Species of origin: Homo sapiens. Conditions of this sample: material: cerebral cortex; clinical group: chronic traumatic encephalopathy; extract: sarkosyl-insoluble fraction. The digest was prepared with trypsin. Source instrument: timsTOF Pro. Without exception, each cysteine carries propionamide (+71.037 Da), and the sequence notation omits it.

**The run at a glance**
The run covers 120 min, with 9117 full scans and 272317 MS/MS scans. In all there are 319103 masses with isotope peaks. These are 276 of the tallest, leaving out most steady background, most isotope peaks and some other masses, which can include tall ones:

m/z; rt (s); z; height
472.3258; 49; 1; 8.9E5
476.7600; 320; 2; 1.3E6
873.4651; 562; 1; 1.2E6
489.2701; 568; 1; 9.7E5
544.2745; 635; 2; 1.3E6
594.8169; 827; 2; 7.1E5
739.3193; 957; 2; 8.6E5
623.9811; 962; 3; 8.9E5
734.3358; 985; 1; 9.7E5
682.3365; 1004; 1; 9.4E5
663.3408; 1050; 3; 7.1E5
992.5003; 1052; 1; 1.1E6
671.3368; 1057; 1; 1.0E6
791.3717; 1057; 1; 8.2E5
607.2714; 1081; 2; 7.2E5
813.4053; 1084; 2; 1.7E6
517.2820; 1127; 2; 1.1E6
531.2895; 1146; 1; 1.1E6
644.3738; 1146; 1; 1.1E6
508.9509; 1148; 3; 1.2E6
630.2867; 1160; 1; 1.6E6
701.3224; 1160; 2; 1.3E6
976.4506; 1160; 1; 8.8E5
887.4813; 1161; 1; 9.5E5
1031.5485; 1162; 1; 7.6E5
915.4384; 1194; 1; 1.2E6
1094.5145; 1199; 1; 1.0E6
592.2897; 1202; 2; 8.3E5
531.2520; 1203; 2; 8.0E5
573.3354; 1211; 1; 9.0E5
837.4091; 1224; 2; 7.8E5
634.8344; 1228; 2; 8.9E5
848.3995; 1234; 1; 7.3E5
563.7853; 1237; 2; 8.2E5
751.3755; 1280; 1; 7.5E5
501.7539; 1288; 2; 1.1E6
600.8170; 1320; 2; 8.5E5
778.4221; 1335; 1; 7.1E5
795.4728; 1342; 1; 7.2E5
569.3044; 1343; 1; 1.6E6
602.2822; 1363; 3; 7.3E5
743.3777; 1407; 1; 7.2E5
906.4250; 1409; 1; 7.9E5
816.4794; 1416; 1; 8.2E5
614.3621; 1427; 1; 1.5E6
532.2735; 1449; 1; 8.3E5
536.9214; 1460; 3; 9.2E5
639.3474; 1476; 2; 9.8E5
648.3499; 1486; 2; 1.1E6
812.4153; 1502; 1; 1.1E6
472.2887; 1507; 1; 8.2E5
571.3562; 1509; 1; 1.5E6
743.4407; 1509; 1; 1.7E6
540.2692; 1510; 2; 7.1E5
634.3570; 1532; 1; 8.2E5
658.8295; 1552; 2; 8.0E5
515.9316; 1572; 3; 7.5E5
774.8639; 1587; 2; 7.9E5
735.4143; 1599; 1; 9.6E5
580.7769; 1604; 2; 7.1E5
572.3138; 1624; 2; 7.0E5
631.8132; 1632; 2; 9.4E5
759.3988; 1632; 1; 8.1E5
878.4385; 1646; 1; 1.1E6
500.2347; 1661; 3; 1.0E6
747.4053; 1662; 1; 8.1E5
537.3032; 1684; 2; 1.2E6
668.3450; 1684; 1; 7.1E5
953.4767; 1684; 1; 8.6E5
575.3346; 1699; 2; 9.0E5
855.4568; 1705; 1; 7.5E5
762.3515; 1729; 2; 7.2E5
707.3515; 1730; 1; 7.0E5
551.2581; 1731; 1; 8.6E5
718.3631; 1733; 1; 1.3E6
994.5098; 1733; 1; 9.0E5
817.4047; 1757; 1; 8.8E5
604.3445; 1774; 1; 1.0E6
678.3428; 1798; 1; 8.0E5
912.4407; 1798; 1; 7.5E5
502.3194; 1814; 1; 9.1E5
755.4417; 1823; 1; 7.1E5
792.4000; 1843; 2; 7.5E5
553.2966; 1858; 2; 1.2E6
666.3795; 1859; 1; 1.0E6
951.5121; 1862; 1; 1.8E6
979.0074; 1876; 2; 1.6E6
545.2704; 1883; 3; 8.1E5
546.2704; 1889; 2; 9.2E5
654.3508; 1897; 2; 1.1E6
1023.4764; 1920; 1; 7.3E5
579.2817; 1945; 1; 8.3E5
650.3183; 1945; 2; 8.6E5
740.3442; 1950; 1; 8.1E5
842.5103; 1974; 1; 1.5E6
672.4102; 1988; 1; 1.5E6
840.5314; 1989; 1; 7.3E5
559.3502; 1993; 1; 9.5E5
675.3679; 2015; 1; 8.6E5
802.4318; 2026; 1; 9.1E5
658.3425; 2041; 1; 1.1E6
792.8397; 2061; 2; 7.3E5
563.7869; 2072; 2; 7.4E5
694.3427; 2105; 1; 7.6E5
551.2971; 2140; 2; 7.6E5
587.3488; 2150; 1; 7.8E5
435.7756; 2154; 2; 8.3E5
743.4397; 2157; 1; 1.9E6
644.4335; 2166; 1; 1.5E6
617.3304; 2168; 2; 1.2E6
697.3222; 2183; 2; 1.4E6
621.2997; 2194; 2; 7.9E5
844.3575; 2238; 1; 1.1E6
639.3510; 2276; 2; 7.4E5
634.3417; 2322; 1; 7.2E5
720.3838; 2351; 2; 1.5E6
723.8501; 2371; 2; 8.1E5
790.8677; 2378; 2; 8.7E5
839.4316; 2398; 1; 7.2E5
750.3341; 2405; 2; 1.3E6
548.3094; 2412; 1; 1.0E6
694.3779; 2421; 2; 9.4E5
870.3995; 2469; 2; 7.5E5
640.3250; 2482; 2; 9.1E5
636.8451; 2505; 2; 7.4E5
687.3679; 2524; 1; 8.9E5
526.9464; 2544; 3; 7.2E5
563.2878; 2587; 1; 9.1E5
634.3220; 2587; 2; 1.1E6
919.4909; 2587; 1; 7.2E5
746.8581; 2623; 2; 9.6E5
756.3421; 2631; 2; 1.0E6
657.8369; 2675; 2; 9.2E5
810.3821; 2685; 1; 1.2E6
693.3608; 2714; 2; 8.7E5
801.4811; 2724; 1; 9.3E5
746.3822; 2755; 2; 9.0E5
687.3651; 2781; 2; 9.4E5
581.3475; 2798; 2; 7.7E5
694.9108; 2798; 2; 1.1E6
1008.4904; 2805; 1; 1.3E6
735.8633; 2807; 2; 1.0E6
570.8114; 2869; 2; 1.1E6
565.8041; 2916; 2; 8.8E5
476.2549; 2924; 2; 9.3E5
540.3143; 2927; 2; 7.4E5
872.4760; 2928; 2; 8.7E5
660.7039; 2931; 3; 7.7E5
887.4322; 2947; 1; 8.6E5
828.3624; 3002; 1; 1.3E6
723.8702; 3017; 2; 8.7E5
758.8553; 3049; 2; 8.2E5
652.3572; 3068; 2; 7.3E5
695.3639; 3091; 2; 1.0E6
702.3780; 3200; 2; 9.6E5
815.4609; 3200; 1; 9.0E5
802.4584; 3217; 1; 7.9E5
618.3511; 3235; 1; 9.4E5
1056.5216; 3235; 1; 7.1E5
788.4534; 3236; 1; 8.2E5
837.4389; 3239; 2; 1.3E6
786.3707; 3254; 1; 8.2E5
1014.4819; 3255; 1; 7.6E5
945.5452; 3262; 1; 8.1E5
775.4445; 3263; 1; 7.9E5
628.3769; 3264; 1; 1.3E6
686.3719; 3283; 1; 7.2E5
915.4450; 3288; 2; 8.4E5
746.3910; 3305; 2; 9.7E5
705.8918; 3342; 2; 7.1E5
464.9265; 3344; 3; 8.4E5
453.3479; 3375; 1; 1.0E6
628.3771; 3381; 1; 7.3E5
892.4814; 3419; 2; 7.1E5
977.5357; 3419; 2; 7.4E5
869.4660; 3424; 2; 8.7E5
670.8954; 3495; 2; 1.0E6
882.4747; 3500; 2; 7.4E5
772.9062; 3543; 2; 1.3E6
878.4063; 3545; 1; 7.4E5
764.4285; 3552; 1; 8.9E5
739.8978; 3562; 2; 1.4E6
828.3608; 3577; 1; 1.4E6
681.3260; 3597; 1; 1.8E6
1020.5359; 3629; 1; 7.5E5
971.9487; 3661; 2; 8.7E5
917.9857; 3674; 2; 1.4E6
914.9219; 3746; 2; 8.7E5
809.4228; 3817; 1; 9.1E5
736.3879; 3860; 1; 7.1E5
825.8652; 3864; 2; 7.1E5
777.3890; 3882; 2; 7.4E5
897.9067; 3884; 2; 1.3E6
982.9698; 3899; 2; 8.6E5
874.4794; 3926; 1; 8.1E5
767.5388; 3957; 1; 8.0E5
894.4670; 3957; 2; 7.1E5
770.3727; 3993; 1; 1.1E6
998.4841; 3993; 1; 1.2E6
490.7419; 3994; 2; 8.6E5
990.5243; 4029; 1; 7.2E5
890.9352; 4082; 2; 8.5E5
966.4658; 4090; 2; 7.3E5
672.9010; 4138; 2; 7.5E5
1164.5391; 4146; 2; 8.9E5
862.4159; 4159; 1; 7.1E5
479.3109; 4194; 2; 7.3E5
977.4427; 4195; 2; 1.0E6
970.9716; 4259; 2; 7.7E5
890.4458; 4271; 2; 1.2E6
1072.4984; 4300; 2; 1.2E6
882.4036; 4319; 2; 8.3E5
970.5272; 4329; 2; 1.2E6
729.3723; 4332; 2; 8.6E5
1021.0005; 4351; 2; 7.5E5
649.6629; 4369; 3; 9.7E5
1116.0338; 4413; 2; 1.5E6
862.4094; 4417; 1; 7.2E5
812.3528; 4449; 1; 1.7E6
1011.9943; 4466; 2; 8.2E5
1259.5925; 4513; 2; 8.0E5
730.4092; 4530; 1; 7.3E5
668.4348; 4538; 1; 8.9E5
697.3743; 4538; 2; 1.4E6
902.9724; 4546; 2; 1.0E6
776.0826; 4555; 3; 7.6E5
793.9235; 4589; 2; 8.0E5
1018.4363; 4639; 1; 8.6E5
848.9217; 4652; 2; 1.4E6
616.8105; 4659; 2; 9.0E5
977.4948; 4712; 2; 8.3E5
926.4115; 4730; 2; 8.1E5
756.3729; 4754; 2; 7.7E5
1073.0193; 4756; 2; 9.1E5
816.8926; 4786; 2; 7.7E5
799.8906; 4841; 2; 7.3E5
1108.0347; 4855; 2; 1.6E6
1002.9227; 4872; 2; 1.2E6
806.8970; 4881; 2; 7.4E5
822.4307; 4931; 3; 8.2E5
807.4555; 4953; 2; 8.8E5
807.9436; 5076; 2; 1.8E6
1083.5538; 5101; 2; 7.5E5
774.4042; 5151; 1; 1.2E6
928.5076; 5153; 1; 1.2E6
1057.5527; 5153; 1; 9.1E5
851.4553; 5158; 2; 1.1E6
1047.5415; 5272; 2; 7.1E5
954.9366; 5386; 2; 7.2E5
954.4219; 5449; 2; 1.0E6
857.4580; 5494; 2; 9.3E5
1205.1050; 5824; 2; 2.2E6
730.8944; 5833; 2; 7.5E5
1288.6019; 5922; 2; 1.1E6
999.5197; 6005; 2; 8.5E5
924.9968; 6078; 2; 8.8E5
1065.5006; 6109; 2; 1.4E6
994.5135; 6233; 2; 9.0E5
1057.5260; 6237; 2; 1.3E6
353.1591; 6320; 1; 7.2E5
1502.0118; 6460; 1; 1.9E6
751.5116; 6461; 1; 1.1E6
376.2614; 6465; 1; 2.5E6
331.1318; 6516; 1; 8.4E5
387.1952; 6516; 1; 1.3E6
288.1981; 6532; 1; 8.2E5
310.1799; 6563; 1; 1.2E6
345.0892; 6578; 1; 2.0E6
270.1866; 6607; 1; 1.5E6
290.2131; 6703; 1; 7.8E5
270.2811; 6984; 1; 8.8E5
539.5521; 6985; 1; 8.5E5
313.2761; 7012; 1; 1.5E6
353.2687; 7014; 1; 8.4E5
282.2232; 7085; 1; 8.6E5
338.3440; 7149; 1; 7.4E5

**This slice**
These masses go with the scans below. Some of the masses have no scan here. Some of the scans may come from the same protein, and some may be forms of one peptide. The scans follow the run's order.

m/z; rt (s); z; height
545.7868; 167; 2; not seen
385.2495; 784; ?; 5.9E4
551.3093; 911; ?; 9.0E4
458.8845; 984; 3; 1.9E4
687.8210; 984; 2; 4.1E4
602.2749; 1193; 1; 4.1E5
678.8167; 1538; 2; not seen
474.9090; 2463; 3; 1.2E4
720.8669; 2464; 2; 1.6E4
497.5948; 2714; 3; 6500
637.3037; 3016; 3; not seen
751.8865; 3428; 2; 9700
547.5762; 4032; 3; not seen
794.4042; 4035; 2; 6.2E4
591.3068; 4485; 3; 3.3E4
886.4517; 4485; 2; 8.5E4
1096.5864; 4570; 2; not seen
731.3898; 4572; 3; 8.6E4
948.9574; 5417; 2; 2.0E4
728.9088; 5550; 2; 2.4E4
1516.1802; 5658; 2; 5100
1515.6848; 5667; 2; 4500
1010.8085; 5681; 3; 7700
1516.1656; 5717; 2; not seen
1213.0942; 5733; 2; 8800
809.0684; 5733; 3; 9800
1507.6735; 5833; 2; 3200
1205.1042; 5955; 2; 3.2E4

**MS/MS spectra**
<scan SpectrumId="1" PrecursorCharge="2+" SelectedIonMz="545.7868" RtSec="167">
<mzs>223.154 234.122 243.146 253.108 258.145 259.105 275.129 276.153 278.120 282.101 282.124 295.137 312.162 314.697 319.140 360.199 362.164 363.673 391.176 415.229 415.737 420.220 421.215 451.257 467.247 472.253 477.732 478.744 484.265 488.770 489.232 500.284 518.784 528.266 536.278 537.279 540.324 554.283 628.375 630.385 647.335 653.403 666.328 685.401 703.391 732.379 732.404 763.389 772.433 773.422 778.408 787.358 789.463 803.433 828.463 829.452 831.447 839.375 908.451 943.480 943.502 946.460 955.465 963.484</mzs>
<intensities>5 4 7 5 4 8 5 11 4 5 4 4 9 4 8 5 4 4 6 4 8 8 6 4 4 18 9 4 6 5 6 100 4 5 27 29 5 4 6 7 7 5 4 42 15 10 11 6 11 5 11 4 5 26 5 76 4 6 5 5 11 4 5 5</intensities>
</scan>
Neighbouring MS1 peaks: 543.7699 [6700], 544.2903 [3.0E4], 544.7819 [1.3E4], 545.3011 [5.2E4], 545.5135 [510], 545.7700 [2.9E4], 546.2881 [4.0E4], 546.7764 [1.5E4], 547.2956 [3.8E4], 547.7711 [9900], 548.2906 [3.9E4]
Labelled peaks: y4 (500.284) | y5 +K (628.375) | y5^2 (314.697) | y6 +G (685.401) | y7 +S (772.433) | y8 +G (829.452) | y8^2 (415.229) | y9 +N (943.502) | y9^2 (472.253) | b3 +FNG (319.140) | a2 (234.122) | precursor-NH3^2 (537.279) | int(NGS) (259.105)
Likeliest peptide: FNGSGKPIDR (secure, 99%)
Protein: V-type proton ATPase subunit B, brain isoform (ATP6V1B2, P21281)

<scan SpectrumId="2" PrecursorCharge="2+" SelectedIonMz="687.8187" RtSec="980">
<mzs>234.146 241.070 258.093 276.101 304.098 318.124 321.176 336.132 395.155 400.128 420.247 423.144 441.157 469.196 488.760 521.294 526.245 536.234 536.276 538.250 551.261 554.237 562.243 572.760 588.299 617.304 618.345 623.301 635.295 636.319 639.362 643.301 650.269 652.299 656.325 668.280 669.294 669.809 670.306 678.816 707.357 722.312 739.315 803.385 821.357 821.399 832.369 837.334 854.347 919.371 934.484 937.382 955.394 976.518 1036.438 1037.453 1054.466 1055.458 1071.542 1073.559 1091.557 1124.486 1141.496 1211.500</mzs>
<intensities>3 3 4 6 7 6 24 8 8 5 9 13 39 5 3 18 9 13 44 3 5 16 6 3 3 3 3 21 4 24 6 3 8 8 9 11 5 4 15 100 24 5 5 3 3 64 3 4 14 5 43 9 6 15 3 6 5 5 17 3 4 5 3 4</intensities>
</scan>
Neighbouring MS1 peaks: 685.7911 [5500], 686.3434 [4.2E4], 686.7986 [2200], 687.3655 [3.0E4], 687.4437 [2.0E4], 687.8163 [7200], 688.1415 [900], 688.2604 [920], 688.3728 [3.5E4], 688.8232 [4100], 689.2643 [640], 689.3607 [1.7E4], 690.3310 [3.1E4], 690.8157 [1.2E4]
Labelled peaks: y2 +SK (234.146) | y3 +S (321.176) | y4 +V (420.247) | y5 +T (521.294) | y6 +D (636.319) | y7 +A (707.357) | y8 +N (821.399) | y9 +L (934.484) | y10 +H (1071.542) | y10^2 (536.276) | y11^2 +C (623.301) | b2 +EC (304.098) | b3 +H (441.157) | b4 +L (554.237) | b5 +N (668.280) | b6 +A (739.315) | b7 +D (854.347) | b8 +T (955.394) | b9 +V (1054.466) | b10 +S (1141.496) | y8-H2O (803.385) | b3-H2O (423.144) | b4-H2O (536.234) | b5-H2O (650.269) | b8-H2O (937.382) | b8-H2O^2 (469.196) | b10-H2O^2 (562.243) | b11-NH3 (1211.500) | a2 (276.101) | a4 (526.245) | precursor-H2O^2 (678.816)
Likeliest peptide: ECHLNADTVSSK (secure, 99%)
Protein: AP-2 complex subunit beta (AP2B1, P63010)

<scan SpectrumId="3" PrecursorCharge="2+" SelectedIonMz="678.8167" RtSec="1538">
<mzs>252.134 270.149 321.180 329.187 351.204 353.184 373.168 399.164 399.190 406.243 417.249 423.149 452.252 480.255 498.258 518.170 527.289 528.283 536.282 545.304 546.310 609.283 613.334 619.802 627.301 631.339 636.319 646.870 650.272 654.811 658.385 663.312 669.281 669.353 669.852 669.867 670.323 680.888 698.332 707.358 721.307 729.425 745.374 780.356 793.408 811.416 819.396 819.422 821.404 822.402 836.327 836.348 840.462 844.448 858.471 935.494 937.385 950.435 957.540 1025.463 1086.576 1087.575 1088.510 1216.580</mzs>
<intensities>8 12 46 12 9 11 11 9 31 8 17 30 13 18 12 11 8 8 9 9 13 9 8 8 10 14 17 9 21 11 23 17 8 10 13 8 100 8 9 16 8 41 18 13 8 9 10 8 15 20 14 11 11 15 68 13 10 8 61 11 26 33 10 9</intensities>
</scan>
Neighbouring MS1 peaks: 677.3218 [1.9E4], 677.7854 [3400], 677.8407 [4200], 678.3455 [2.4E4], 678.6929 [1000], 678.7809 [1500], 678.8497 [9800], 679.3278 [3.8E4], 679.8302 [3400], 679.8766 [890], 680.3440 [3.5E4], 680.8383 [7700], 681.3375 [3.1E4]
Relative to scan 2, this peptide measures about 18.00 Da lighter. Recurring here: that scan's y3, y6, y7, y8 and y10^2. Moved by the same mass: that scan's b3 to 423.149, b5 to 650.272, b6 to 721.307, b7 to 836.327, b8 to 937.385.
Labelled peaks: y3 +SSK (321.180) | y6 +DTV (636.319) | y7 +A (707.358) | y8 +N (821.404) | y10^2 +HL (536.282) | b3 +(-18.01)-ECH (423.149) | b5 +LN (650.272) | b6 +A (721.307) | b7 +D (836.327) | b8 +T (937.385)
Likeliest peptide: (-18.01)-ECHLNADTVSSK (favoured, 80%); anything else (outside chance, 20%)
Protein: AP-2 complex subunit beta (AP2B1, P63010), if the peptide is right

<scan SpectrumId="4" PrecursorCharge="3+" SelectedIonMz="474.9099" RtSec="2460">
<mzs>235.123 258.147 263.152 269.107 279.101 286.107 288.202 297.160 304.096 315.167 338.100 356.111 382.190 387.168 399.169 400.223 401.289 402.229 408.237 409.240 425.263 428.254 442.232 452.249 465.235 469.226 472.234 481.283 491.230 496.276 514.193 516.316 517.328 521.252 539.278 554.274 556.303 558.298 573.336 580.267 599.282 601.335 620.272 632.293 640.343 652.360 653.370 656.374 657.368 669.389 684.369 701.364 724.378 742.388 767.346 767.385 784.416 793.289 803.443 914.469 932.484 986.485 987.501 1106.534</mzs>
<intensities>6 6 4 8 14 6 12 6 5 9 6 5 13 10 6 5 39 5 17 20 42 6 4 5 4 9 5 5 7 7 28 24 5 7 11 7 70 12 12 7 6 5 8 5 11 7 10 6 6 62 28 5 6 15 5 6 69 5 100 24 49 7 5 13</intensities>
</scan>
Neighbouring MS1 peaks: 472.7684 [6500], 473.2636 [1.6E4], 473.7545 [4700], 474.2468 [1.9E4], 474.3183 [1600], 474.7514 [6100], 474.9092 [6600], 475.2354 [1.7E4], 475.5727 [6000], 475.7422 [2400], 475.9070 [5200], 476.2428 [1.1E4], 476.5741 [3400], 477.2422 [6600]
Labelled peaks: y2 +LR (288.202) | y3 +I (401.289) | y4 +D (516.316) | y5 +G (573.336) | y6 +T(-18.01) (656.374) | y7 +F (803.443) | y7^2 (402.229) | y8 +E (932.484) | y9 +C (1106.534) | b4 (491.230) | b5 +E (620.272) | b6 +F (767.346) | y5-NH3 (556.303) | y8-H2O (914.469) | precursor-NH3^3 (469.226) | int(CE) (304.096)
Likeliest peptide: KTSCEFT(-18.01)GDILR (probable, 90%)
Protein: V-type proton ATPase subunit B, brain isoform (ATP6V1B2, P21281)

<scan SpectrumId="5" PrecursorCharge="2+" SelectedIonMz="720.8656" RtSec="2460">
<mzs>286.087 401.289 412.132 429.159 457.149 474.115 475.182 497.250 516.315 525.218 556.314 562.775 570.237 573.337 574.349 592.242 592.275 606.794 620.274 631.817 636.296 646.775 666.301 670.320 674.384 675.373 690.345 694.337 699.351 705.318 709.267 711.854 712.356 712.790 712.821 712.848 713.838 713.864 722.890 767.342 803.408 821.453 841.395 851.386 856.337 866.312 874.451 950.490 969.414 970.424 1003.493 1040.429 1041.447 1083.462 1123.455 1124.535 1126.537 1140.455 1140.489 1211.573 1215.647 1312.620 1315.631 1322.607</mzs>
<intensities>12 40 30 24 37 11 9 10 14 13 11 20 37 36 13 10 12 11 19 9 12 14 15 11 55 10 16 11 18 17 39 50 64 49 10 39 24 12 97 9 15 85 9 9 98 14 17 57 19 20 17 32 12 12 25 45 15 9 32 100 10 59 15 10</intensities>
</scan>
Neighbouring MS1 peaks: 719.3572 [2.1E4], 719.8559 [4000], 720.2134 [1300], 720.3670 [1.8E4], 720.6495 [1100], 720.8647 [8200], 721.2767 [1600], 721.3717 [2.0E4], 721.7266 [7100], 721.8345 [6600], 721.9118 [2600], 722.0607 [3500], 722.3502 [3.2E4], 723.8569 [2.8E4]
Against scan 4, this peptide measures about 18.01 Da heavier. The peaks in common include that scan's b5, b6, y3, y4 and y5. Shifted by that mass: scan 4's y6 to 674.384, y7 to 821.453, y8 to 950.490, y9 to 1124.535.
Labelled peaks: y3 +ILR (401.289) | y4 +D (516.315) | y5 +G (573.337) | y6 +T (674.384) | y7 +F (821.453) | y8 +E (950.490) | y9 +C (1124.535) | y9^2 (562.775) | y10 +S (1211.573) | y11 +T (1312.620) | b5 (620.274) | b6 +F (767.342) | b9 +TGD (1040.429) | y5-NH3 (556.314) | a5 (592.275) | precursor-H2O^2 (711.854) | precursor-NH3^2 (712.356)
Likeliest peptide: KTSCEFTGDILR (secure, 99%)
Protein: V-type proton ATPase subunit B, brain isoform (ATP6V1B2, P21281)

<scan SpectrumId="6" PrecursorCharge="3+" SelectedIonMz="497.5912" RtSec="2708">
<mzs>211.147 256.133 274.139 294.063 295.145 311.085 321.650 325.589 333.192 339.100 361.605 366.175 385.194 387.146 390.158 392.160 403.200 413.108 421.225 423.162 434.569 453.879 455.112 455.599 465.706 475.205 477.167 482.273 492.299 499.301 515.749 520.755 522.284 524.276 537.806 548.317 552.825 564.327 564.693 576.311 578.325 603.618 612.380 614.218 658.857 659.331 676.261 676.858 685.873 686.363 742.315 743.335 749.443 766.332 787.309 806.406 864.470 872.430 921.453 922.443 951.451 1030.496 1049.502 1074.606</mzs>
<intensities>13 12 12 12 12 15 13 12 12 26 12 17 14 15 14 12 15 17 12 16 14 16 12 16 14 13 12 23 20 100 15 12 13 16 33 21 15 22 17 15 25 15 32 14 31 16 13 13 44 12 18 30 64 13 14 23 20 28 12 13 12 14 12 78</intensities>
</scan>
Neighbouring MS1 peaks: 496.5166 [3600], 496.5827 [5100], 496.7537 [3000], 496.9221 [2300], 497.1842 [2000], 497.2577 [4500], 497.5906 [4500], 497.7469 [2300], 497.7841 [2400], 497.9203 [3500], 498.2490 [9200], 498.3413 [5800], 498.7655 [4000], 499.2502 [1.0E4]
Labelled peaks: y4 (499.301) | y5 +L (612.380) | y6 +H (749.443) | y7 +D (864.470) | y9 +PL (1074.606) | y9^2 (537.806) | y12^2 +GNA (658.857) | b7 (742.315) | y4-NH3 (482.273) | int(LDH) (366.175) | int(PLDHL) (576.311)
Likeliest peptide: CGNAPLDHLPLNR (secure, 99%)
Protein: Aryl hydrocarbon receptor nuclear translocator 2 (ARNT2, Q9HBZ2)

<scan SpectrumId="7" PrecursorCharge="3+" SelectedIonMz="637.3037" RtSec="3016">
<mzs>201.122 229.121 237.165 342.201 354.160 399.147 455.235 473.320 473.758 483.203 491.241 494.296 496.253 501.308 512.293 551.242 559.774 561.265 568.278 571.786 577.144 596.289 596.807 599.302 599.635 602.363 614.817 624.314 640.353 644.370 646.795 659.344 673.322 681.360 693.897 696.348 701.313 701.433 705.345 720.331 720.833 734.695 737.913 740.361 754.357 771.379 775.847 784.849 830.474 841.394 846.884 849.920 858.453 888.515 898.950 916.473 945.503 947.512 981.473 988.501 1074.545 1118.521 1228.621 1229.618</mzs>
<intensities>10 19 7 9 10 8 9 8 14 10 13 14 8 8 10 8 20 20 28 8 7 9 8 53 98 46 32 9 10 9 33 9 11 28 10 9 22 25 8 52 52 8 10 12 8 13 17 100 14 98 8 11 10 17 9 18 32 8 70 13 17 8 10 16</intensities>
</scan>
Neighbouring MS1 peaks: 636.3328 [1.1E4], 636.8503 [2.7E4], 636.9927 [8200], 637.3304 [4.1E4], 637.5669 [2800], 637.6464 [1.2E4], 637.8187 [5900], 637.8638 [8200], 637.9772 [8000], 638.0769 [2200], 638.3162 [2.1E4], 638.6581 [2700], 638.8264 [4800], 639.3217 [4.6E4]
Labelled peaks: y4 (512.293) | y5 +Q (640.353) | y8 +PED (981.473) | y8^2 (491.241) | y9 +H (1118.521) | y9^2 (559.774) | y10^2 +C (646.795) | y11^2 +F (720.331) | y12^2 +E (784.849) | y13^2 +L (841.394) | y13^3 (561.265) | b2 +DI (229.121) | b3 +L (342.201) | y12-H2O^2 (775.847) | a2 (201.122) | y11^2 iso1 (720.833)
Likeliest peptide: DILEFCHPEDQSHLR (secure, 99%)
Protein: Aryl hydrocarbon receptor nuclear translocator 2 (ARNT2, Q9HBZ2)

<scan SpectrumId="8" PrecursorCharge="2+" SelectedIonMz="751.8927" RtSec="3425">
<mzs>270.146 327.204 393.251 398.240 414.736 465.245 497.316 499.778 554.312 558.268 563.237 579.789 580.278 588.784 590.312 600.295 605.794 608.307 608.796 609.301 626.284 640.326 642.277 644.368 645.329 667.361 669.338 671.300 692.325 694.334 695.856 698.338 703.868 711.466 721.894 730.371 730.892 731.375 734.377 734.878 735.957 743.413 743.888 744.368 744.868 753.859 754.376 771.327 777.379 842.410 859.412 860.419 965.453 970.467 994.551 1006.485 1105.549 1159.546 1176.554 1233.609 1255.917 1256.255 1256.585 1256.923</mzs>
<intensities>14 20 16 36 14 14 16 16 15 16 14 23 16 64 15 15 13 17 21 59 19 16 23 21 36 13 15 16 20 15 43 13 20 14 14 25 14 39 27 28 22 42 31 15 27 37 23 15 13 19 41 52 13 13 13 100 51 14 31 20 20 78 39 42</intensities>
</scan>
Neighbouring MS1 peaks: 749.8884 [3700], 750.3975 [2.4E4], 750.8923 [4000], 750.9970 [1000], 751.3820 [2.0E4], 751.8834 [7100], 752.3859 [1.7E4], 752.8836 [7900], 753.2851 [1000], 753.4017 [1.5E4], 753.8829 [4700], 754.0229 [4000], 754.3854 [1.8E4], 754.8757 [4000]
Labelled peaks: y6 (590.312) | y8 +GT(-18.01) (730.371) | y9 +E (859.412) | y10 +F (1006.485) | y11 +V (1105.549) | y12 +Q (1233.609) | b4 (398.240) | b6 +VF (644.368) | y12-H2O^2 (608.307) | y12-NH3^2 (608.796) | int(VVQ) (327.204)
Likeliest peptide: AVVQVFEGT(-18.01)SGIDAK (outside chance, 35%); anything else (favoured, 65%)
Protein: V-type proton ATPase subunit B, brain isoform (ATP6V1B2, P21281), if the peptide is right

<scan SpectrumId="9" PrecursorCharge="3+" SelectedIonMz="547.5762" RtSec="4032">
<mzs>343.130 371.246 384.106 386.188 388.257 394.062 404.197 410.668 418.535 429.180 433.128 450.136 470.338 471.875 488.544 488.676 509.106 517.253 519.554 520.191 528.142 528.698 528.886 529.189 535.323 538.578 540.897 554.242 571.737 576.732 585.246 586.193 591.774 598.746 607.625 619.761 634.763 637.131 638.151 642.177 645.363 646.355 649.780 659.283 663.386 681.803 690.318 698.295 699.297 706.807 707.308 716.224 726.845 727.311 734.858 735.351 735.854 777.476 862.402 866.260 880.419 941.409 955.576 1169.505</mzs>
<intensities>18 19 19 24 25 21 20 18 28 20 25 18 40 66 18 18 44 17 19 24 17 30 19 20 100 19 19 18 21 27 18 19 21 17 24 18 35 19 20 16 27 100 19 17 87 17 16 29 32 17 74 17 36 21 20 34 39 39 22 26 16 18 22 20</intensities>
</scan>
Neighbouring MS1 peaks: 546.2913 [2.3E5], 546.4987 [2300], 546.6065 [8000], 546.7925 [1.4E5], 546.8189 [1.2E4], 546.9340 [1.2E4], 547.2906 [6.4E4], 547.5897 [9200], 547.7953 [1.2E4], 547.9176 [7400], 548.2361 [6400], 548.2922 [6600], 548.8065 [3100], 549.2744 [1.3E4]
Labelled peaks: y3 +QIK (388.257) | y4 +F (535.323) | y5 +Q (663.386) | y11^2 (706.807) | y5-NH3 (646.355) | y11-NH3^2 (698.295)
Likeliest peptide: DIPNENELQFQIK with an iron(III) ion in place of three protons (+52.911 Da); the site is not settled (uncertain, 40%); anything else (uncertain, 60%)
Protein: AP-2 complex subunit beta (AP2B1, P63010), if the peptide is right

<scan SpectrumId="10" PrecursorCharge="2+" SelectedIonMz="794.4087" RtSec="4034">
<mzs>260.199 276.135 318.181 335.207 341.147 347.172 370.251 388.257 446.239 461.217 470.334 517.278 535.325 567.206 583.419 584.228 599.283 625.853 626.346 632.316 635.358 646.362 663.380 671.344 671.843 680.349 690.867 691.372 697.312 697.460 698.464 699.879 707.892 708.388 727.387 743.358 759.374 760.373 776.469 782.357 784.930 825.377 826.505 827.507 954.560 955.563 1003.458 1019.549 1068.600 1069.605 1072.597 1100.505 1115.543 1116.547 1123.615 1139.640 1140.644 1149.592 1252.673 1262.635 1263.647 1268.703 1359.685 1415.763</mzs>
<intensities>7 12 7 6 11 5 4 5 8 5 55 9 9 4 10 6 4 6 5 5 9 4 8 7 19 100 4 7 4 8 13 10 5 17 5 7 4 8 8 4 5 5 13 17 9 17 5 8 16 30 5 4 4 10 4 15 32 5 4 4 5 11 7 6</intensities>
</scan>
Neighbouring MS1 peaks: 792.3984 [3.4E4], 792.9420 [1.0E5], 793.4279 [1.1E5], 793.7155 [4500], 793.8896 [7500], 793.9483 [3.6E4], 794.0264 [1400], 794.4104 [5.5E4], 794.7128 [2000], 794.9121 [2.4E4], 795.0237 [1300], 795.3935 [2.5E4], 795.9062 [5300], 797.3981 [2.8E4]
Labelled peaks: y2 +IK (260.199) | y3 +Q (388.257) | y4 +F (535.325) | y5 +Q (663.380) | y6 +L (776.469) | y8 +NE (1019.549) | y10 +NE (1262.635) | y11 +P (1359.685) | y11^2 (680.349) | y5-NH3 (646.362) | y11-H2O^2 (671.344) | y11-NH3^2 (671.843) | int(PNE) (341.147) | int(LQFQ) (517.278) | int(PNENE) (584.228) | int(PNENEL) (697.312) | y10 iso1 (1263.647)
Likeliest peptide: DIPNENELQFQIK (secure, 99%)
Protein: AP-2 complex subunit beta (AP2B1, P63010)

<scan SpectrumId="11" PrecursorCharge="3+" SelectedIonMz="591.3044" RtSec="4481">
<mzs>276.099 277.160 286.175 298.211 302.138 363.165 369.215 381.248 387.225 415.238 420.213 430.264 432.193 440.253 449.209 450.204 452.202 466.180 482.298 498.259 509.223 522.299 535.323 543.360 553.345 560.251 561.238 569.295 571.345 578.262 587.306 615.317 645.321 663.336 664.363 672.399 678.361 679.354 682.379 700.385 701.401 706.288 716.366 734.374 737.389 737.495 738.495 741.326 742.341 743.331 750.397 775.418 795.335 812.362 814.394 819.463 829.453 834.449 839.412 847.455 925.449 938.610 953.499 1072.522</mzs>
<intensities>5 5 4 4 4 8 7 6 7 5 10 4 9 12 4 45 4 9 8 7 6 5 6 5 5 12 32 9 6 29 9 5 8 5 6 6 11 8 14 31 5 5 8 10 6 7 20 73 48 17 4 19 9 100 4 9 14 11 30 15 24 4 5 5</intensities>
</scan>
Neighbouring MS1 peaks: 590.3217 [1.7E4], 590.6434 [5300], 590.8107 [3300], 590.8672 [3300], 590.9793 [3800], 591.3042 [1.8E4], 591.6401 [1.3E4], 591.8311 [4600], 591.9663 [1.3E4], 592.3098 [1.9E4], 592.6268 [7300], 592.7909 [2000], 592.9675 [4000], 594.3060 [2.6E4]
Labelled peaks: y3 +CEK (450.204) | y4 +Q (578.262) | y5 +Y (741.326) | y6 +A (812.362) | y7 +L (925.449) | y8 +F (1072.522) | b3 +LAL (298.211) | b6 +TTA (571.345) | b7 +E (700.385) | b8 +F (847.455) | y3-H2O (432.193) | y4-H2O (560.251) | y4-NH3 (561.238) | y6-NH3 (795.335) | b4-H2O (381.248) | b5-H2O (482.298) | b7-H2O (682.379) | b8-H2O (829.453) | a7 (672.399) | a8 (819.463) | int(ALT) (286.175) | int(TAE) (302.138) | int(AYQ) (363.165) | int(ALTT) (387.225) | int(YQC) (466.180)
Likeliest peptide: LALTTAEFLAYQCEK (secure, 99%)
Protein: V-type proton ATPase subunit B, brain isoform (ATP6V1B2, P21281) (or a close relative)

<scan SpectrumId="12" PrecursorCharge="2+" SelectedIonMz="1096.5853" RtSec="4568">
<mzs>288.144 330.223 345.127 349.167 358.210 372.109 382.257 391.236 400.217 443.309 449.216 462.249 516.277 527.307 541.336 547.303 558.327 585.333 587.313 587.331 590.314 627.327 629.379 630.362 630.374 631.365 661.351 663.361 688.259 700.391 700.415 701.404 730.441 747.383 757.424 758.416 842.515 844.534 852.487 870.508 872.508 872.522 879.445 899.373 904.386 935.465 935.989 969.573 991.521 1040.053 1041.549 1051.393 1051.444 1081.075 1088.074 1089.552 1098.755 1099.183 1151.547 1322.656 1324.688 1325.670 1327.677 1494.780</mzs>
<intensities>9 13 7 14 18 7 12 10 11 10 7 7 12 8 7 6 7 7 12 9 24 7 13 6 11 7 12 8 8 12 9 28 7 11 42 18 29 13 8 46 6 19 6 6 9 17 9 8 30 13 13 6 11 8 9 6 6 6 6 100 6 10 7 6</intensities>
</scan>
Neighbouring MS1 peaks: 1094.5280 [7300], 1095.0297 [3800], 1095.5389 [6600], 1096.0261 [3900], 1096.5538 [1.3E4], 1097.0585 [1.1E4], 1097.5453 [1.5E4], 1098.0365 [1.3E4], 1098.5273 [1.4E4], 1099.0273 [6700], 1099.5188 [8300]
Labelled peaks: y2 +CR (349.167) | y3 +I (462.249) | y4 +Q (590.314) | y5 +A (661.351) | y11 (1322.656) | y18^2 (991.521) | y19^2 +P (1040.053) | b5 (558.327) | b7 +AA (700.415) | b8 +G (757.424) | b9 +L (870.508) | b9-H2O (852.487) | a9 (842.515) | precursor-NH3^2 (1088.074)
Likeliest peptide: IPIFSAAGLPHNEIAAQICR (secure, 99%)
Protein: V-type proton ATPase subunit B, brain isoform (ATP6V1B2, P21281) (or a close relative)

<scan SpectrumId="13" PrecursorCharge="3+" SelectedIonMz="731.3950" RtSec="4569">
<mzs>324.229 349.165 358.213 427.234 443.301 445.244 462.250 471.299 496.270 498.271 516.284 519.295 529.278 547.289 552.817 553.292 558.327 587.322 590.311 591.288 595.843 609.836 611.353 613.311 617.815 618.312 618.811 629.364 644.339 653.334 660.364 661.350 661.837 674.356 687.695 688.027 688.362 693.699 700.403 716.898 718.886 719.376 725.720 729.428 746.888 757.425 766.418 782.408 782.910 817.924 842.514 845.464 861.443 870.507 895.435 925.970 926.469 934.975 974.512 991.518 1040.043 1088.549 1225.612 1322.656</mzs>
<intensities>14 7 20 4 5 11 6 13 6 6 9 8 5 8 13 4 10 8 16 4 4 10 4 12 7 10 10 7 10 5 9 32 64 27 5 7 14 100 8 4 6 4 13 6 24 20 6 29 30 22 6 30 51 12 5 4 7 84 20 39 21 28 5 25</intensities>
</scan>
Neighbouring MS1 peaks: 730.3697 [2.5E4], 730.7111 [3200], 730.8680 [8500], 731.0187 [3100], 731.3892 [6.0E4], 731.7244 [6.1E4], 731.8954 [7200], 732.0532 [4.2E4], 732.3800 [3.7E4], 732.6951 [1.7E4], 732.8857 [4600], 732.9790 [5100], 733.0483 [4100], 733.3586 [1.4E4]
The same neutral mass as scan 12, in a different charge state and at about the same time. Recurring here: that scan's b9, y2, y3, y4, y5, y11, y18^2 and y19^2.
Labelled peaks: y2 +CR (349.165) | y3 +I (462.250) | y4 +Q (590.311) | y5 +A (661.350) | y7 +IA (845.464) | y8 +E (974.512) | y9 +N (1088.549) | y10 +H (1225.612) | y10^2 (613.311) | y11 +P (1322.656) | y11^2 (661.837) | y13^2 +GL (746.888) | y14^2 +A (782.408) | y15^2 +A (817.924) | y16^2 +S (861.443) | y17^2 +F (934.975) | y18^2 +I (991.518) | y19^2 +P (1040.043) | y19^3 (693.699) | b3 +IPI (324.229) | b4 +F (471.299) | b5 +S (558.327) | b6 +A (629.364) | b7 +A (700.403) | b8 +G (757.425) | b9 +L (870.507) | b11^2 +PH (552.817) | b12^2 +N (609.836) | b13^2 +E (674.356) | b15^2 +IA (766.418) | y17-H2O^2 (925.970) | y17-NH3^2 (926.469) | b6-H2O (611.353) | a4 (443.301) | a8 (729.428) | a9 (842.514) | precursor-NH3^3 (725.720) | int(PIF) (358.213) | int(PIFS) (445.244) | int(PIFSA) (516.284) | int(PIFSAA) (587.322) | int(PHNEI) (591.288) | y14^2 iso1 (782.910)
Likeliest peptide: IPIFSAAGLPHNEIAAQICR (secure, 99%)
Protein: V-type proton ATPase subunit B, brain isoform (ATP6V1B2, P21281) (or a close relative)

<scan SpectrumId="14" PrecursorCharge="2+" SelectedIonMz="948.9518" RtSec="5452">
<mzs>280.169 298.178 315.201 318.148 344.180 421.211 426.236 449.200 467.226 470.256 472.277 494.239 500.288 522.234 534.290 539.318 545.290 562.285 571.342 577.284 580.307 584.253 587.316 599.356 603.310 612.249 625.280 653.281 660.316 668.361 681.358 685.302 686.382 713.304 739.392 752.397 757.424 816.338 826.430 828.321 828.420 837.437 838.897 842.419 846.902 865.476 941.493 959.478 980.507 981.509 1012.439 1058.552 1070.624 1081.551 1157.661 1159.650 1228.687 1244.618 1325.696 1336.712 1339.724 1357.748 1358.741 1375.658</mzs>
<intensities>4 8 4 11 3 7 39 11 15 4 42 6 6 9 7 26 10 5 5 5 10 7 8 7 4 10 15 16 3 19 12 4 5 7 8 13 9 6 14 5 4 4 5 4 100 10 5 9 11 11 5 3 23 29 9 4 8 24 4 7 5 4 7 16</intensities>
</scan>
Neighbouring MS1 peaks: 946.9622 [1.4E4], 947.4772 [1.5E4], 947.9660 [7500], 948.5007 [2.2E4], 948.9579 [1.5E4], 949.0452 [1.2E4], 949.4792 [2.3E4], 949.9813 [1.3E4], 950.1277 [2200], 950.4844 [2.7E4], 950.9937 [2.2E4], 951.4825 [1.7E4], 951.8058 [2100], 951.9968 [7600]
Labelled peaks: y3 +YER (467.226) | y4 +I (580.307) | y5 +T (681.358) | y6 +A (752.397) | y7 +L (865.476) | y8 +D (980.507) | y9 +T (1081.551) | y10 +Y (1244.618) | y11 +M (1375.658) | y14^2 +PGY (846.902) | b5 (522.234) | b6 +M (653.281) | b7 +Y (816.338) | a5 (494.239) | a6 (625.280) | int(PGY) (318.148) | int(PGYMY) (612.249) | y8 iso1 (981.509)
Likeliest peptide: GFPGYMYTDLATIYER (secure, 99%)
Protein: V-type proton ATPase subunit B, brain isoform (ATP6V1B2, P21281) (or a close relative)

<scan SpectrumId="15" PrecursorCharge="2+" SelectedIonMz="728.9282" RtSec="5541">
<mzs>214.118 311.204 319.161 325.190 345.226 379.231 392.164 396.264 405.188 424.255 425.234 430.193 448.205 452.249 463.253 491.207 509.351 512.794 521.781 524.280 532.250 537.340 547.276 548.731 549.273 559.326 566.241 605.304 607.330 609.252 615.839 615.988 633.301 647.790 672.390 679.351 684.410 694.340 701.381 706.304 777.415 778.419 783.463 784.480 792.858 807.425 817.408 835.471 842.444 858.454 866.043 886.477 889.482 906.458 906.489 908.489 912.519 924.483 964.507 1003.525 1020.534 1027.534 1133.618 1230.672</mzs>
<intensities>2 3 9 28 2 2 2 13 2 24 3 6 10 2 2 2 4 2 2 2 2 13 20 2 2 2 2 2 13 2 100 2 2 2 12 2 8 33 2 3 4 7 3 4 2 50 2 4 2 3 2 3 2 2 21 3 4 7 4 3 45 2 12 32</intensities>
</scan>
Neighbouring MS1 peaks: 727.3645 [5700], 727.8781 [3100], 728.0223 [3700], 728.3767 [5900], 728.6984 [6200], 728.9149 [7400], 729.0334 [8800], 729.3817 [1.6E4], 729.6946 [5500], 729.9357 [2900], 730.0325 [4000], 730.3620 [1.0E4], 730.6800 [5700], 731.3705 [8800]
Labelled peaks: y3 +DGK (319.161) | y4 +E (448.205) | y5 +V (547.276) | y6 +F (694.340) | y7 +L (807.425) | y8 +V (906.489) | y9 +N (1020.534) | y10 +L (1133.618) | y11 +P (1230.672) | y11^2 (615.839) | y4-H2O (430.193) | y11-NH3^2 (607.330) | int(NV) (214.118) | int(PLNV) (424.255) | int(PLNVL) (537.340) | int(PLNVLF) (684.410)
Likeliest peptide: LIPLNVLFVEDGK (secure, 99%)
Protein: AP-2 complex subunit beta (AP2B1, P63010)

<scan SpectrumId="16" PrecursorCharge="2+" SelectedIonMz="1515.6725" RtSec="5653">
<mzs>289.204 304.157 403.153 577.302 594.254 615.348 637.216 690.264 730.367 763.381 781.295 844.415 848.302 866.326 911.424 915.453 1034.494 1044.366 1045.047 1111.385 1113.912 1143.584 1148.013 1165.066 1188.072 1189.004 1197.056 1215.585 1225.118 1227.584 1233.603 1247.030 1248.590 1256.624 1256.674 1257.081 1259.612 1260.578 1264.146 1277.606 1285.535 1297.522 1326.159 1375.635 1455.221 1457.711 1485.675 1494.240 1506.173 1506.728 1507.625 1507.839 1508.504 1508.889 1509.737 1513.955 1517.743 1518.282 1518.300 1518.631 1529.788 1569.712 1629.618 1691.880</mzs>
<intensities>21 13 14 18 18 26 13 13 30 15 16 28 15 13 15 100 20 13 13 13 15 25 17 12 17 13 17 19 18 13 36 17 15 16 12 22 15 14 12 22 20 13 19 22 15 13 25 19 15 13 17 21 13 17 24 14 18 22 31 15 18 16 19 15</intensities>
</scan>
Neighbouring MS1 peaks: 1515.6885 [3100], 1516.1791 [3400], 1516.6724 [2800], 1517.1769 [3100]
Labelled peaks: y2 +ER (304.157) | y5 +PTI (615.348) | y6 +D (730.367) | y7 +N (844.415) | y8 +A (915.453) | b8 (866.326) | b8-H2O (848.302)
Likeliest peptide: SDFEENGSM(+15.99)DNVCLFLNLANDPTIER (uncertain, 60%); anything else (uncertain, 40%)
Protein: V-type proton ATPase subunit B, brain isoform (ATP6V1B2, P21281), if the peptide is right

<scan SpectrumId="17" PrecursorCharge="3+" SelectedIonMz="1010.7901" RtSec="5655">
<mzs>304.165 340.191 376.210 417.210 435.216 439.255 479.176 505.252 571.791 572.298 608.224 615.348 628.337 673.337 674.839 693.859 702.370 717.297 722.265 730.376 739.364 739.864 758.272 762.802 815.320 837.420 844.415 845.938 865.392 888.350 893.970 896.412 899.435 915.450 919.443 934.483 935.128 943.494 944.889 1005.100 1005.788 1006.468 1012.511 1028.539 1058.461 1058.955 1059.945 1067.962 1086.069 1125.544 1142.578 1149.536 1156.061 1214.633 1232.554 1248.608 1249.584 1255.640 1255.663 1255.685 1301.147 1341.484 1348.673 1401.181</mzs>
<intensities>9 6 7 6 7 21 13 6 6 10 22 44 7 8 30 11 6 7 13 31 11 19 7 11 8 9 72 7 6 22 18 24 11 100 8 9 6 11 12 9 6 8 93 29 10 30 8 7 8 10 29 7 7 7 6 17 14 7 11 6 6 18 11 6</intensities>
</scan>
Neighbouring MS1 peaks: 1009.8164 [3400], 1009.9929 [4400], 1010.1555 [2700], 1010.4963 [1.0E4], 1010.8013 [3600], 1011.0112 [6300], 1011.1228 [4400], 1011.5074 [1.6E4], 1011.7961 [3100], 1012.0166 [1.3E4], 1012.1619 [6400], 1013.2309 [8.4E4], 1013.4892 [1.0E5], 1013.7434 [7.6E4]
Labelled peaks: y2 +ER (304.165) | y5 +PTI (615.348) | y6 +D (730.376) | y7 +N (844.415) | y8 +A (915.450) | y9 +L (1028.539) | y10 +N (1142.578) | y10^2 (571.791) | y11 +L (1255.663) | y11^2 (628.337) | b4 (479.176) | b5 +E (608.224) | b6 +N (722.265) | b12 (1341.484) | y10-NH3 (1125.544) | y16-NH3^2 (943.494) | precursor-NH3^3 (1005.100)
Likeliest peptide: SDFEENGSM(+15.99)DNVCLFLNLANDPTIER (probable, 90%)
Protein: V-type proton ATPase subunit B, brain isoform (ATP6V1B2, P21281)

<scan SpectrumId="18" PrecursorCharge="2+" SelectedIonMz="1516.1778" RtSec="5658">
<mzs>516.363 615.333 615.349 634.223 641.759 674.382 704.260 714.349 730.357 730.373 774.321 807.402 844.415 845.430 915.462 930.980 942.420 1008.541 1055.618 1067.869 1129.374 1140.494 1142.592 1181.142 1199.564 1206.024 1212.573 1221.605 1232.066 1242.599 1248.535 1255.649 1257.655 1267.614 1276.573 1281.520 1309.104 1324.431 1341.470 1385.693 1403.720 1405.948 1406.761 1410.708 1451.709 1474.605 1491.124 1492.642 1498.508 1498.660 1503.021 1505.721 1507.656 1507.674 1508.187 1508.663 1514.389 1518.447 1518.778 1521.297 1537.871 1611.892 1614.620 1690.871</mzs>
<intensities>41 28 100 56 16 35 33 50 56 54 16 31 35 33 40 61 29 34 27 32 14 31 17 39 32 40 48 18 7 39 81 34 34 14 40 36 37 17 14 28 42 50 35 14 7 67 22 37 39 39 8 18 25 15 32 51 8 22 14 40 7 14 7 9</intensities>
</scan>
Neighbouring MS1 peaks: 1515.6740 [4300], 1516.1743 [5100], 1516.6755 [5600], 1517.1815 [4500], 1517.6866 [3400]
Labelled peaks: y5 (615.349) | y6 +D (730.373) | y7 +N (844.415) | y8 +A (915.462) | y10 +NL (1142.592) | y11 +L (1255.649) | y14^2 +CLF (845.430) | y21^2 (1212.573) | b10 (1129.374) | y12-NH3 (1385.693) | b13-H2O (1498.508) | precursor-NH3^2 (1507.656)
Likeliest peptide: SDFEEN(+0.98)GSM(+15.99)DNVCLFLNLANDPTIER (uncertain, 45%); anything else (uncertain, 55%)
Protein: V-type proton ATPase subunit B, brain isoform (ATP6V1B2, P21281), if the peptide is right

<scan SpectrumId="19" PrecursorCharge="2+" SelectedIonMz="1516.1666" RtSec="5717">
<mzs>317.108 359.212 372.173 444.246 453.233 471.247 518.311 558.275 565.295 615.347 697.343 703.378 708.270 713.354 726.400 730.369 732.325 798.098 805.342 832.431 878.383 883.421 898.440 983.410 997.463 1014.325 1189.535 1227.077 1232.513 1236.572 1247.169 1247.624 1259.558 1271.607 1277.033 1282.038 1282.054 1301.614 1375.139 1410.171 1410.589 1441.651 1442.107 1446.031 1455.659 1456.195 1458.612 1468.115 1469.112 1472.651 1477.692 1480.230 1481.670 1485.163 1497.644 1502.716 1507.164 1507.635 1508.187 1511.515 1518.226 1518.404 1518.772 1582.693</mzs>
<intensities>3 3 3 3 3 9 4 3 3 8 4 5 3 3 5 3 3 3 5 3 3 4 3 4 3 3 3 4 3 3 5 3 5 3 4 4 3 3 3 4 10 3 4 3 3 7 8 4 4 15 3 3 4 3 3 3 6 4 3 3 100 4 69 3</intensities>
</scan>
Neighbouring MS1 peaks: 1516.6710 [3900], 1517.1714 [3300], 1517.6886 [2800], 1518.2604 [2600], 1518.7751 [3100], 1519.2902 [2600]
Labelled peaks: y5 (615.347) | y6 +D (730.369) | y25^2 (1472.651) | b9 (1014.325) | y6-NH3 (713.354) | y8-NH3 (898.440) | precursor-H2O^2 (1507.164) | precursor-NH3^2 (1507.635)
Likeliest peptide: SDFEEN(+0.98)GSM(+15.99)DNVCLFLNLANDPTIER (outside chance, 30%); anything else (favoured, 70%)
Protein: V-type proton ATPase subunit B, brain isoform (ATP6V1B2, P21281), if the peptide is right

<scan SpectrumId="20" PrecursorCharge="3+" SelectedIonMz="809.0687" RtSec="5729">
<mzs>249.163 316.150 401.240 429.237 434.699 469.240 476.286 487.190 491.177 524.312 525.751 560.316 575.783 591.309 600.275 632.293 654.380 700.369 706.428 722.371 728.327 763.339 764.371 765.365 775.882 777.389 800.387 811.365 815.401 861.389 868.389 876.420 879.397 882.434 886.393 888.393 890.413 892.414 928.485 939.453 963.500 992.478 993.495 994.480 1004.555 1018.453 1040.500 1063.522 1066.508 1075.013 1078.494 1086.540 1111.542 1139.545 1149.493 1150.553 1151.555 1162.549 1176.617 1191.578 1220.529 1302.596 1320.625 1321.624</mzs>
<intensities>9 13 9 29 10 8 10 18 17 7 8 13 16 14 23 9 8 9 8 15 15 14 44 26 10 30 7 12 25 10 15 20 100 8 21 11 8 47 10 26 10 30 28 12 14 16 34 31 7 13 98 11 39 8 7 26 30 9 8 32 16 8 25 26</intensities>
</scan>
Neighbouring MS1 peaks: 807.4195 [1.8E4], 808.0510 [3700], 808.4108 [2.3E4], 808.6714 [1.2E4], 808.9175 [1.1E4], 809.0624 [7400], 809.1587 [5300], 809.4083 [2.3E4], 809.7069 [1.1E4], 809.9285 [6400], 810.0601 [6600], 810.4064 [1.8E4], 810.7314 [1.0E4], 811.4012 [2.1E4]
Labelled peaks: y5 (560.316) | y7 +GM(+15.99) (764.371) | y8 +D (879.397) | y9 +I (992.478) | y10 +A (1063.522) | y11 +S (1150.553) | y11^2 (575.783) | y20^2 (1075.013) | b5 (632.293) | b6 +M (763.339) | b7 +I (876.420) | b10 +QTG (1162.549) | y8-CH4SO (815.401) | y8-H2O (861.389) | y9-CH4SO (928.485) | y20-NH3^2 (1066.508) | a2 (249.163) | int(PEEM) (487.190) | int(PEEMI) (600.275) | int(PEEMIQ) (728.327) | y11 iso1 (1151.555)
Likeliest peptide: IYPEEMIQTGISAIDGM(+15.99)NSIAR (secure, 99%)
Protein: V-type proton ATPase subunit B, brain isoform (ATP6V1B2, P21281)

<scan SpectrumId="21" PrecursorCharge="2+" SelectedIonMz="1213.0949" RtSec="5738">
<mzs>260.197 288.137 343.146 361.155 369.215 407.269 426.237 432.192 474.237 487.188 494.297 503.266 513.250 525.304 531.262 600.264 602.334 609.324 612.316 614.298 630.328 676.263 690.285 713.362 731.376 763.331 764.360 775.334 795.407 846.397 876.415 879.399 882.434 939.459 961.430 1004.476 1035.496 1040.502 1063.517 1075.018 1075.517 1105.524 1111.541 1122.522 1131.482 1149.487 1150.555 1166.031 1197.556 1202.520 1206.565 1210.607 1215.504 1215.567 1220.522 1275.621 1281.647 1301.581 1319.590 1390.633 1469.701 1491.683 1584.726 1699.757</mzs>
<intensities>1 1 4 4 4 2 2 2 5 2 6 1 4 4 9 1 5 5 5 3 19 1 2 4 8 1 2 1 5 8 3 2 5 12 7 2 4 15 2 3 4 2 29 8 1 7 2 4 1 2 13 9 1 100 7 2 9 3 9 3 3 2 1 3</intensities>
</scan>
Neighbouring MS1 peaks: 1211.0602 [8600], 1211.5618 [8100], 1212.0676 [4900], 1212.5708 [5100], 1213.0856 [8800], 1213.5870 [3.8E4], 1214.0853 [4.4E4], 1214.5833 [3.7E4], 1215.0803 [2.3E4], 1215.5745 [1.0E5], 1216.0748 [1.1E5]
Same neutral mass as scan 20, in a different charge state and at about the same time. Shared peaks include that scan's b6, b7, y8, y10, y11 and y20^2.
Labelled peaks: y8 (879.399) | y10 +AI (1063.517) | y11 +S (1150.555) | y20^2 (1075.018) | b6 (763.331) | b7 +I (876.415) | b8 +Q (1004.476) | b9 +T (1105.524) | b11 +GI (1275.621) | y20^2 iso1 (1075.517)
Likeliest peptide: IYPEEMIQTGISAIDGM(+15.99)NSIAR (probable, 90%)
Protein: V-type proton ATPase subunit B, brain isoform (ATP6V1B2, P21281)

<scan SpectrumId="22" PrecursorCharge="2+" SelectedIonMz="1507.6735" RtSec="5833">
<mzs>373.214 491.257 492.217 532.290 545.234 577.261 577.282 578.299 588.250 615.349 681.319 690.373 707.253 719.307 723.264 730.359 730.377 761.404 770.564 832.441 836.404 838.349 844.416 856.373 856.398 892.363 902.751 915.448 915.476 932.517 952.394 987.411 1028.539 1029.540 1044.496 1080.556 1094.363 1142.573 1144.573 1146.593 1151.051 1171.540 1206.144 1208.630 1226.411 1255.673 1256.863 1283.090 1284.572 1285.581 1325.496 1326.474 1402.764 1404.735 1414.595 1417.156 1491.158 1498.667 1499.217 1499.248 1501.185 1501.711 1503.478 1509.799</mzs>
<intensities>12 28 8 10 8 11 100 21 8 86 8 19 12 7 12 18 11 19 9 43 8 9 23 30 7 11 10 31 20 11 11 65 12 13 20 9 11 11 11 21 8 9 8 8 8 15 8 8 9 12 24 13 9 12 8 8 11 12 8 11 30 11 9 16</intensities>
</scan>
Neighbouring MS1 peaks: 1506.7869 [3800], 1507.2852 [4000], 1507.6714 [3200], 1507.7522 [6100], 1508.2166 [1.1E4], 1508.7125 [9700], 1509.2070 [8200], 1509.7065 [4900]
Against scan 17, this peptide measures about 16.02 Da lighter. Recurring here: that scan's y5, y6, y7, y8, y9, y10 and y11. Moved by the same mass: scan 17's b12 to 1325.496.
Labelled peaks: y5 (615.349) | y6 +D (730.377) | y7 +N (844.416) | y8 +A (915.448) | y9 +L (1028.539) | y10 +N (1142.573) | y11 +L (1255.673) | b11 (1226.411) | b12 +V (1325.496) | b10-H2O (1094.363) | precursor-H2O^2 (1498.667) | y9 iso1 (1029.540)
Likeliest peptide: SDFEENGSMDNVCLFLNLANDPTIER (probable, 90%)
Protein: V-type proton ATPase subunit B, brain isoform (ATP6V1B2, P21281)

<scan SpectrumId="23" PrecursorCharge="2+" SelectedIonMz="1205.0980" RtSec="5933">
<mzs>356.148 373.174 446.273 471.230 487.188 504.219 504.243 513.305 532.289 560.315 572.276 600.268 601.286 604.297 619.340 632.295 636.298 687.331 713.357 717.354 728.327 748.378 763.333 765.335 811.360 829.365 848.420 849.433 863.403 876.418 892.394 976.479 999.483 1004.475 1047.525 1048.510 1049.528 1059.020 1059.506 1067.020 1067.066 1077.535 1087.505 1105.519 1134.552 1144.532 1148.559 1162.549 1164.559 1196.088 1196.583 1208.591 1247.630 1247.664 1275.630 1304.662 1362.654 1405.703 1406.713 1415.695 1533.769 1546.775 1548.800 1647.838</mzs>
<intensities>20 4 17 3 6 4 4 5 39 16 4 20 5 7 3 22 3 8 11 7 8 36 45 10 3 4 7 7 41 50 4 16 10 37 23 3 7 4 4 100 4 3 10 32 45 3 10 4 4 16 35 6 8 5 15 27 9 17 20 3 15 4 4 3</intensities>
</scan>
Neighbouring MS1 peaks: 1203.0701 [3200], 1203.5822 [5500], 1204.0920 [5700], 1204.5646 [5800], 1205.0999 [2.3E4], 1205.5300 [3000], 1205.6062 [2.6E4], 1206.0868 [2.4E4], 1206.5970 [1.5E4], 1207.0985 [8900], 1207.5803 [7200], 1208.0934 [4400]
Compared with scan 21, this peptide measures about 15.99 Da lighter. Shared peaks include that scan's b6, b7, b8, b9 and b11. Moved by the same mass, divided by the ion's charge: scan 21's y8 to 863.403, y10 to 1047.525, y11 to 1134.552, y20^2 to 1067.020.
Labelled peaks: y4 (446.273) | y5 +N (560.315) | y7 +GM (748.378) | y8 +D (863.403) | y9 +I (976.479) | y10 +A (1047.525) | y11 +S (1134.552) | y12 +I (1247.630) | y13 +G (1304.662) | y14 +T (1405.703) | y15 +Q (1533.769) | y20^2 (1067.020) | y21^2 +Y (1148.559) | b5 (632.295) | b6 +M (763.333) | b7 +I (876.418) | b8 +Q (1004.475) | b9 +T (1105.519) | b10 +G (1162.549) | b11 +I (1275.630) | b12 +S (1362.654) | b14 +AI (1546.775) | b9-H2O (1087.505) | b10-H2O (1144.532) | b13-H2O (1415.695) | a5 (604.297) | a7 (848.420) | a9 (1077.535) | precursor-H2O^2 (1196.088) | precursor-NH3^2 (1196.583) | int(PEE) (356.148) | int(PEEM) (487.188) | int(PEEMI) (600.268) | int(PEEMIQ) (728.327) | y14 iso1 (1406.713)
Likeliest peptide: IYPEEMIQTGISAIDGMNSIAR (secure, 99%)
Protein: V-type proton ATPase subunit B, brain isoform (ATP6V1B2, P21281)

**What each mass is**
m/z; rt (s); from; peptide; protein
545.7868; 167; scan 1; FNGSGKPIDR; ATP6V1B2
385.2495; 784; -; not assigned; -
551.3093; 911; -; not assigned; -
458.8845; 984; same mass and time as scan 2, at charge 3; ECHLNADTVSSK; AP2B1
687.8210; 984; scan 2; ECHLNADTVSSK; AP2B1
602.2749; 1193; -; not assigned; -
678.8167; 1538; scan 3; (-18.01)-ECHLNADTVSSK (uncertain); AP2B1, if the peptide is right
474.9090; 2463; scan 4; KTSCEFT(-18.01)GDILR; ATP6V1B2
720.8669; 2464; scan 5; KTSCEFTGDILR; ATP6V1B2
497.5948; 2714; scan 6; CGNAPLDHLPLNR; ARNT2
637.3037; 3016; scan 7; DILEFCHPEDQSHLR; ARNT2
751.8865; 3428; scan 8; AVVQVFEGT(-18.01)SGIDAK (only a guess); ATP6V1B2, if the peptide is right
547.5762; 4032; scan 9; DIPNENELQFQIK with an iron(III) ion in place of three protons (+52.911 Da) (unlocalised) (only a guess); AP2B1, if the peptide is right
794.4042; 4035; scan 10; DIPNENELQFQIK; AP2B1
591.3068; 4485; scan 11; LALTTAEFLAYQCEK; ATP6V1B2 (or a close relative)
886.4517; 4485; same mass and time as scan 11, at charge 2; LALTTAEFLAYQCEK; ATP6V1B2 (or a close relative)
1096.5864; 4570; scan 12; IPIFSAAGLPHNEIAAQICR; ATP6V1B2 (or a close relative)
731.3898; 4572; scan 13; IPIFSAAGLPHNEIAAQICR; ATP6V1B2 (or a close relative)
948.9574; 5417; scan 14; GFPGYMYTDLATIYER; ATP6V1B2 (or a close relative)
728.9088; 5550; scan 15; LIPLNVLFVEDGK; AP2B1
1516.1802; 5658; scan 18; SDFEEN(+0.98)GSM(+15.99)DNVCLFLNLANDPTIER (only a guess); ATP6V1B2, if the peptide is right
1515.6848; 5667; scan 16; SDFEENGSM(+15.99)DNVCLFLNLANDPTIER (uncertain); ATP6V1B2, if the peptide is right
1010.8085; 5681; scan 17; SDFEENGSM(+15.99)DNVCLFLNLANDPTIER; ATP6V1B2
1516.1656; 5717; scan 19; SDFEEN(+0.98)GSM(+15.99)DNVCLFLNLANDPTIER (only a guess); ATP6V1B2, if the peptide is right
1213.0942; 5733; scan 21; IYPEEMIQTGISAIDGM(+15.99)NSIAR; ATP6V1B2
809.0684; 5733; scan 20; IYPEEMIQTGISAIDGM(+15.99)NSIAR; ATP6V1B2
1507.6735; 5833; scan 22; SDFEENGSMDNVCLFLNLANDPTIER; ATP6V1B2
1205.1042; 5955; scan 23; IYPEEMIQTGISAIDGMNSIAR; ATP6V1B2

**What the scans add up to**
- Scans 1, 4, 5, 11, 12, 13, 14, 17, 20, 21, 22 and 23: 7 peptides of V-type proton ATPase subunit B, brain isoform (ATP6V1B2, P21281). These scans cover residues 109-120, 132-141, 164-185, 189-208, 246-271, 277-291 and 322-337 of its 511 residues. 3 of the peptides could also come from a close relative. Scans 8, 16, 18 and 19 may belong here too.
- Scans 2, 10 and 15: 3 peptides of AP-2 complex subunit beta (AP2B1, P63010). These scans cover residues 819-831 and 843-867 of its 937 residues. Scans 3 and 9 may belong here too.
- Scans 6 and 7: 2 peptides of Aryl hydrocarbon receptor nuclear translocator 2 (ARNT2, Q9HBZ2). These scans cover residues 243-255 and 369-383 of its 717 residues.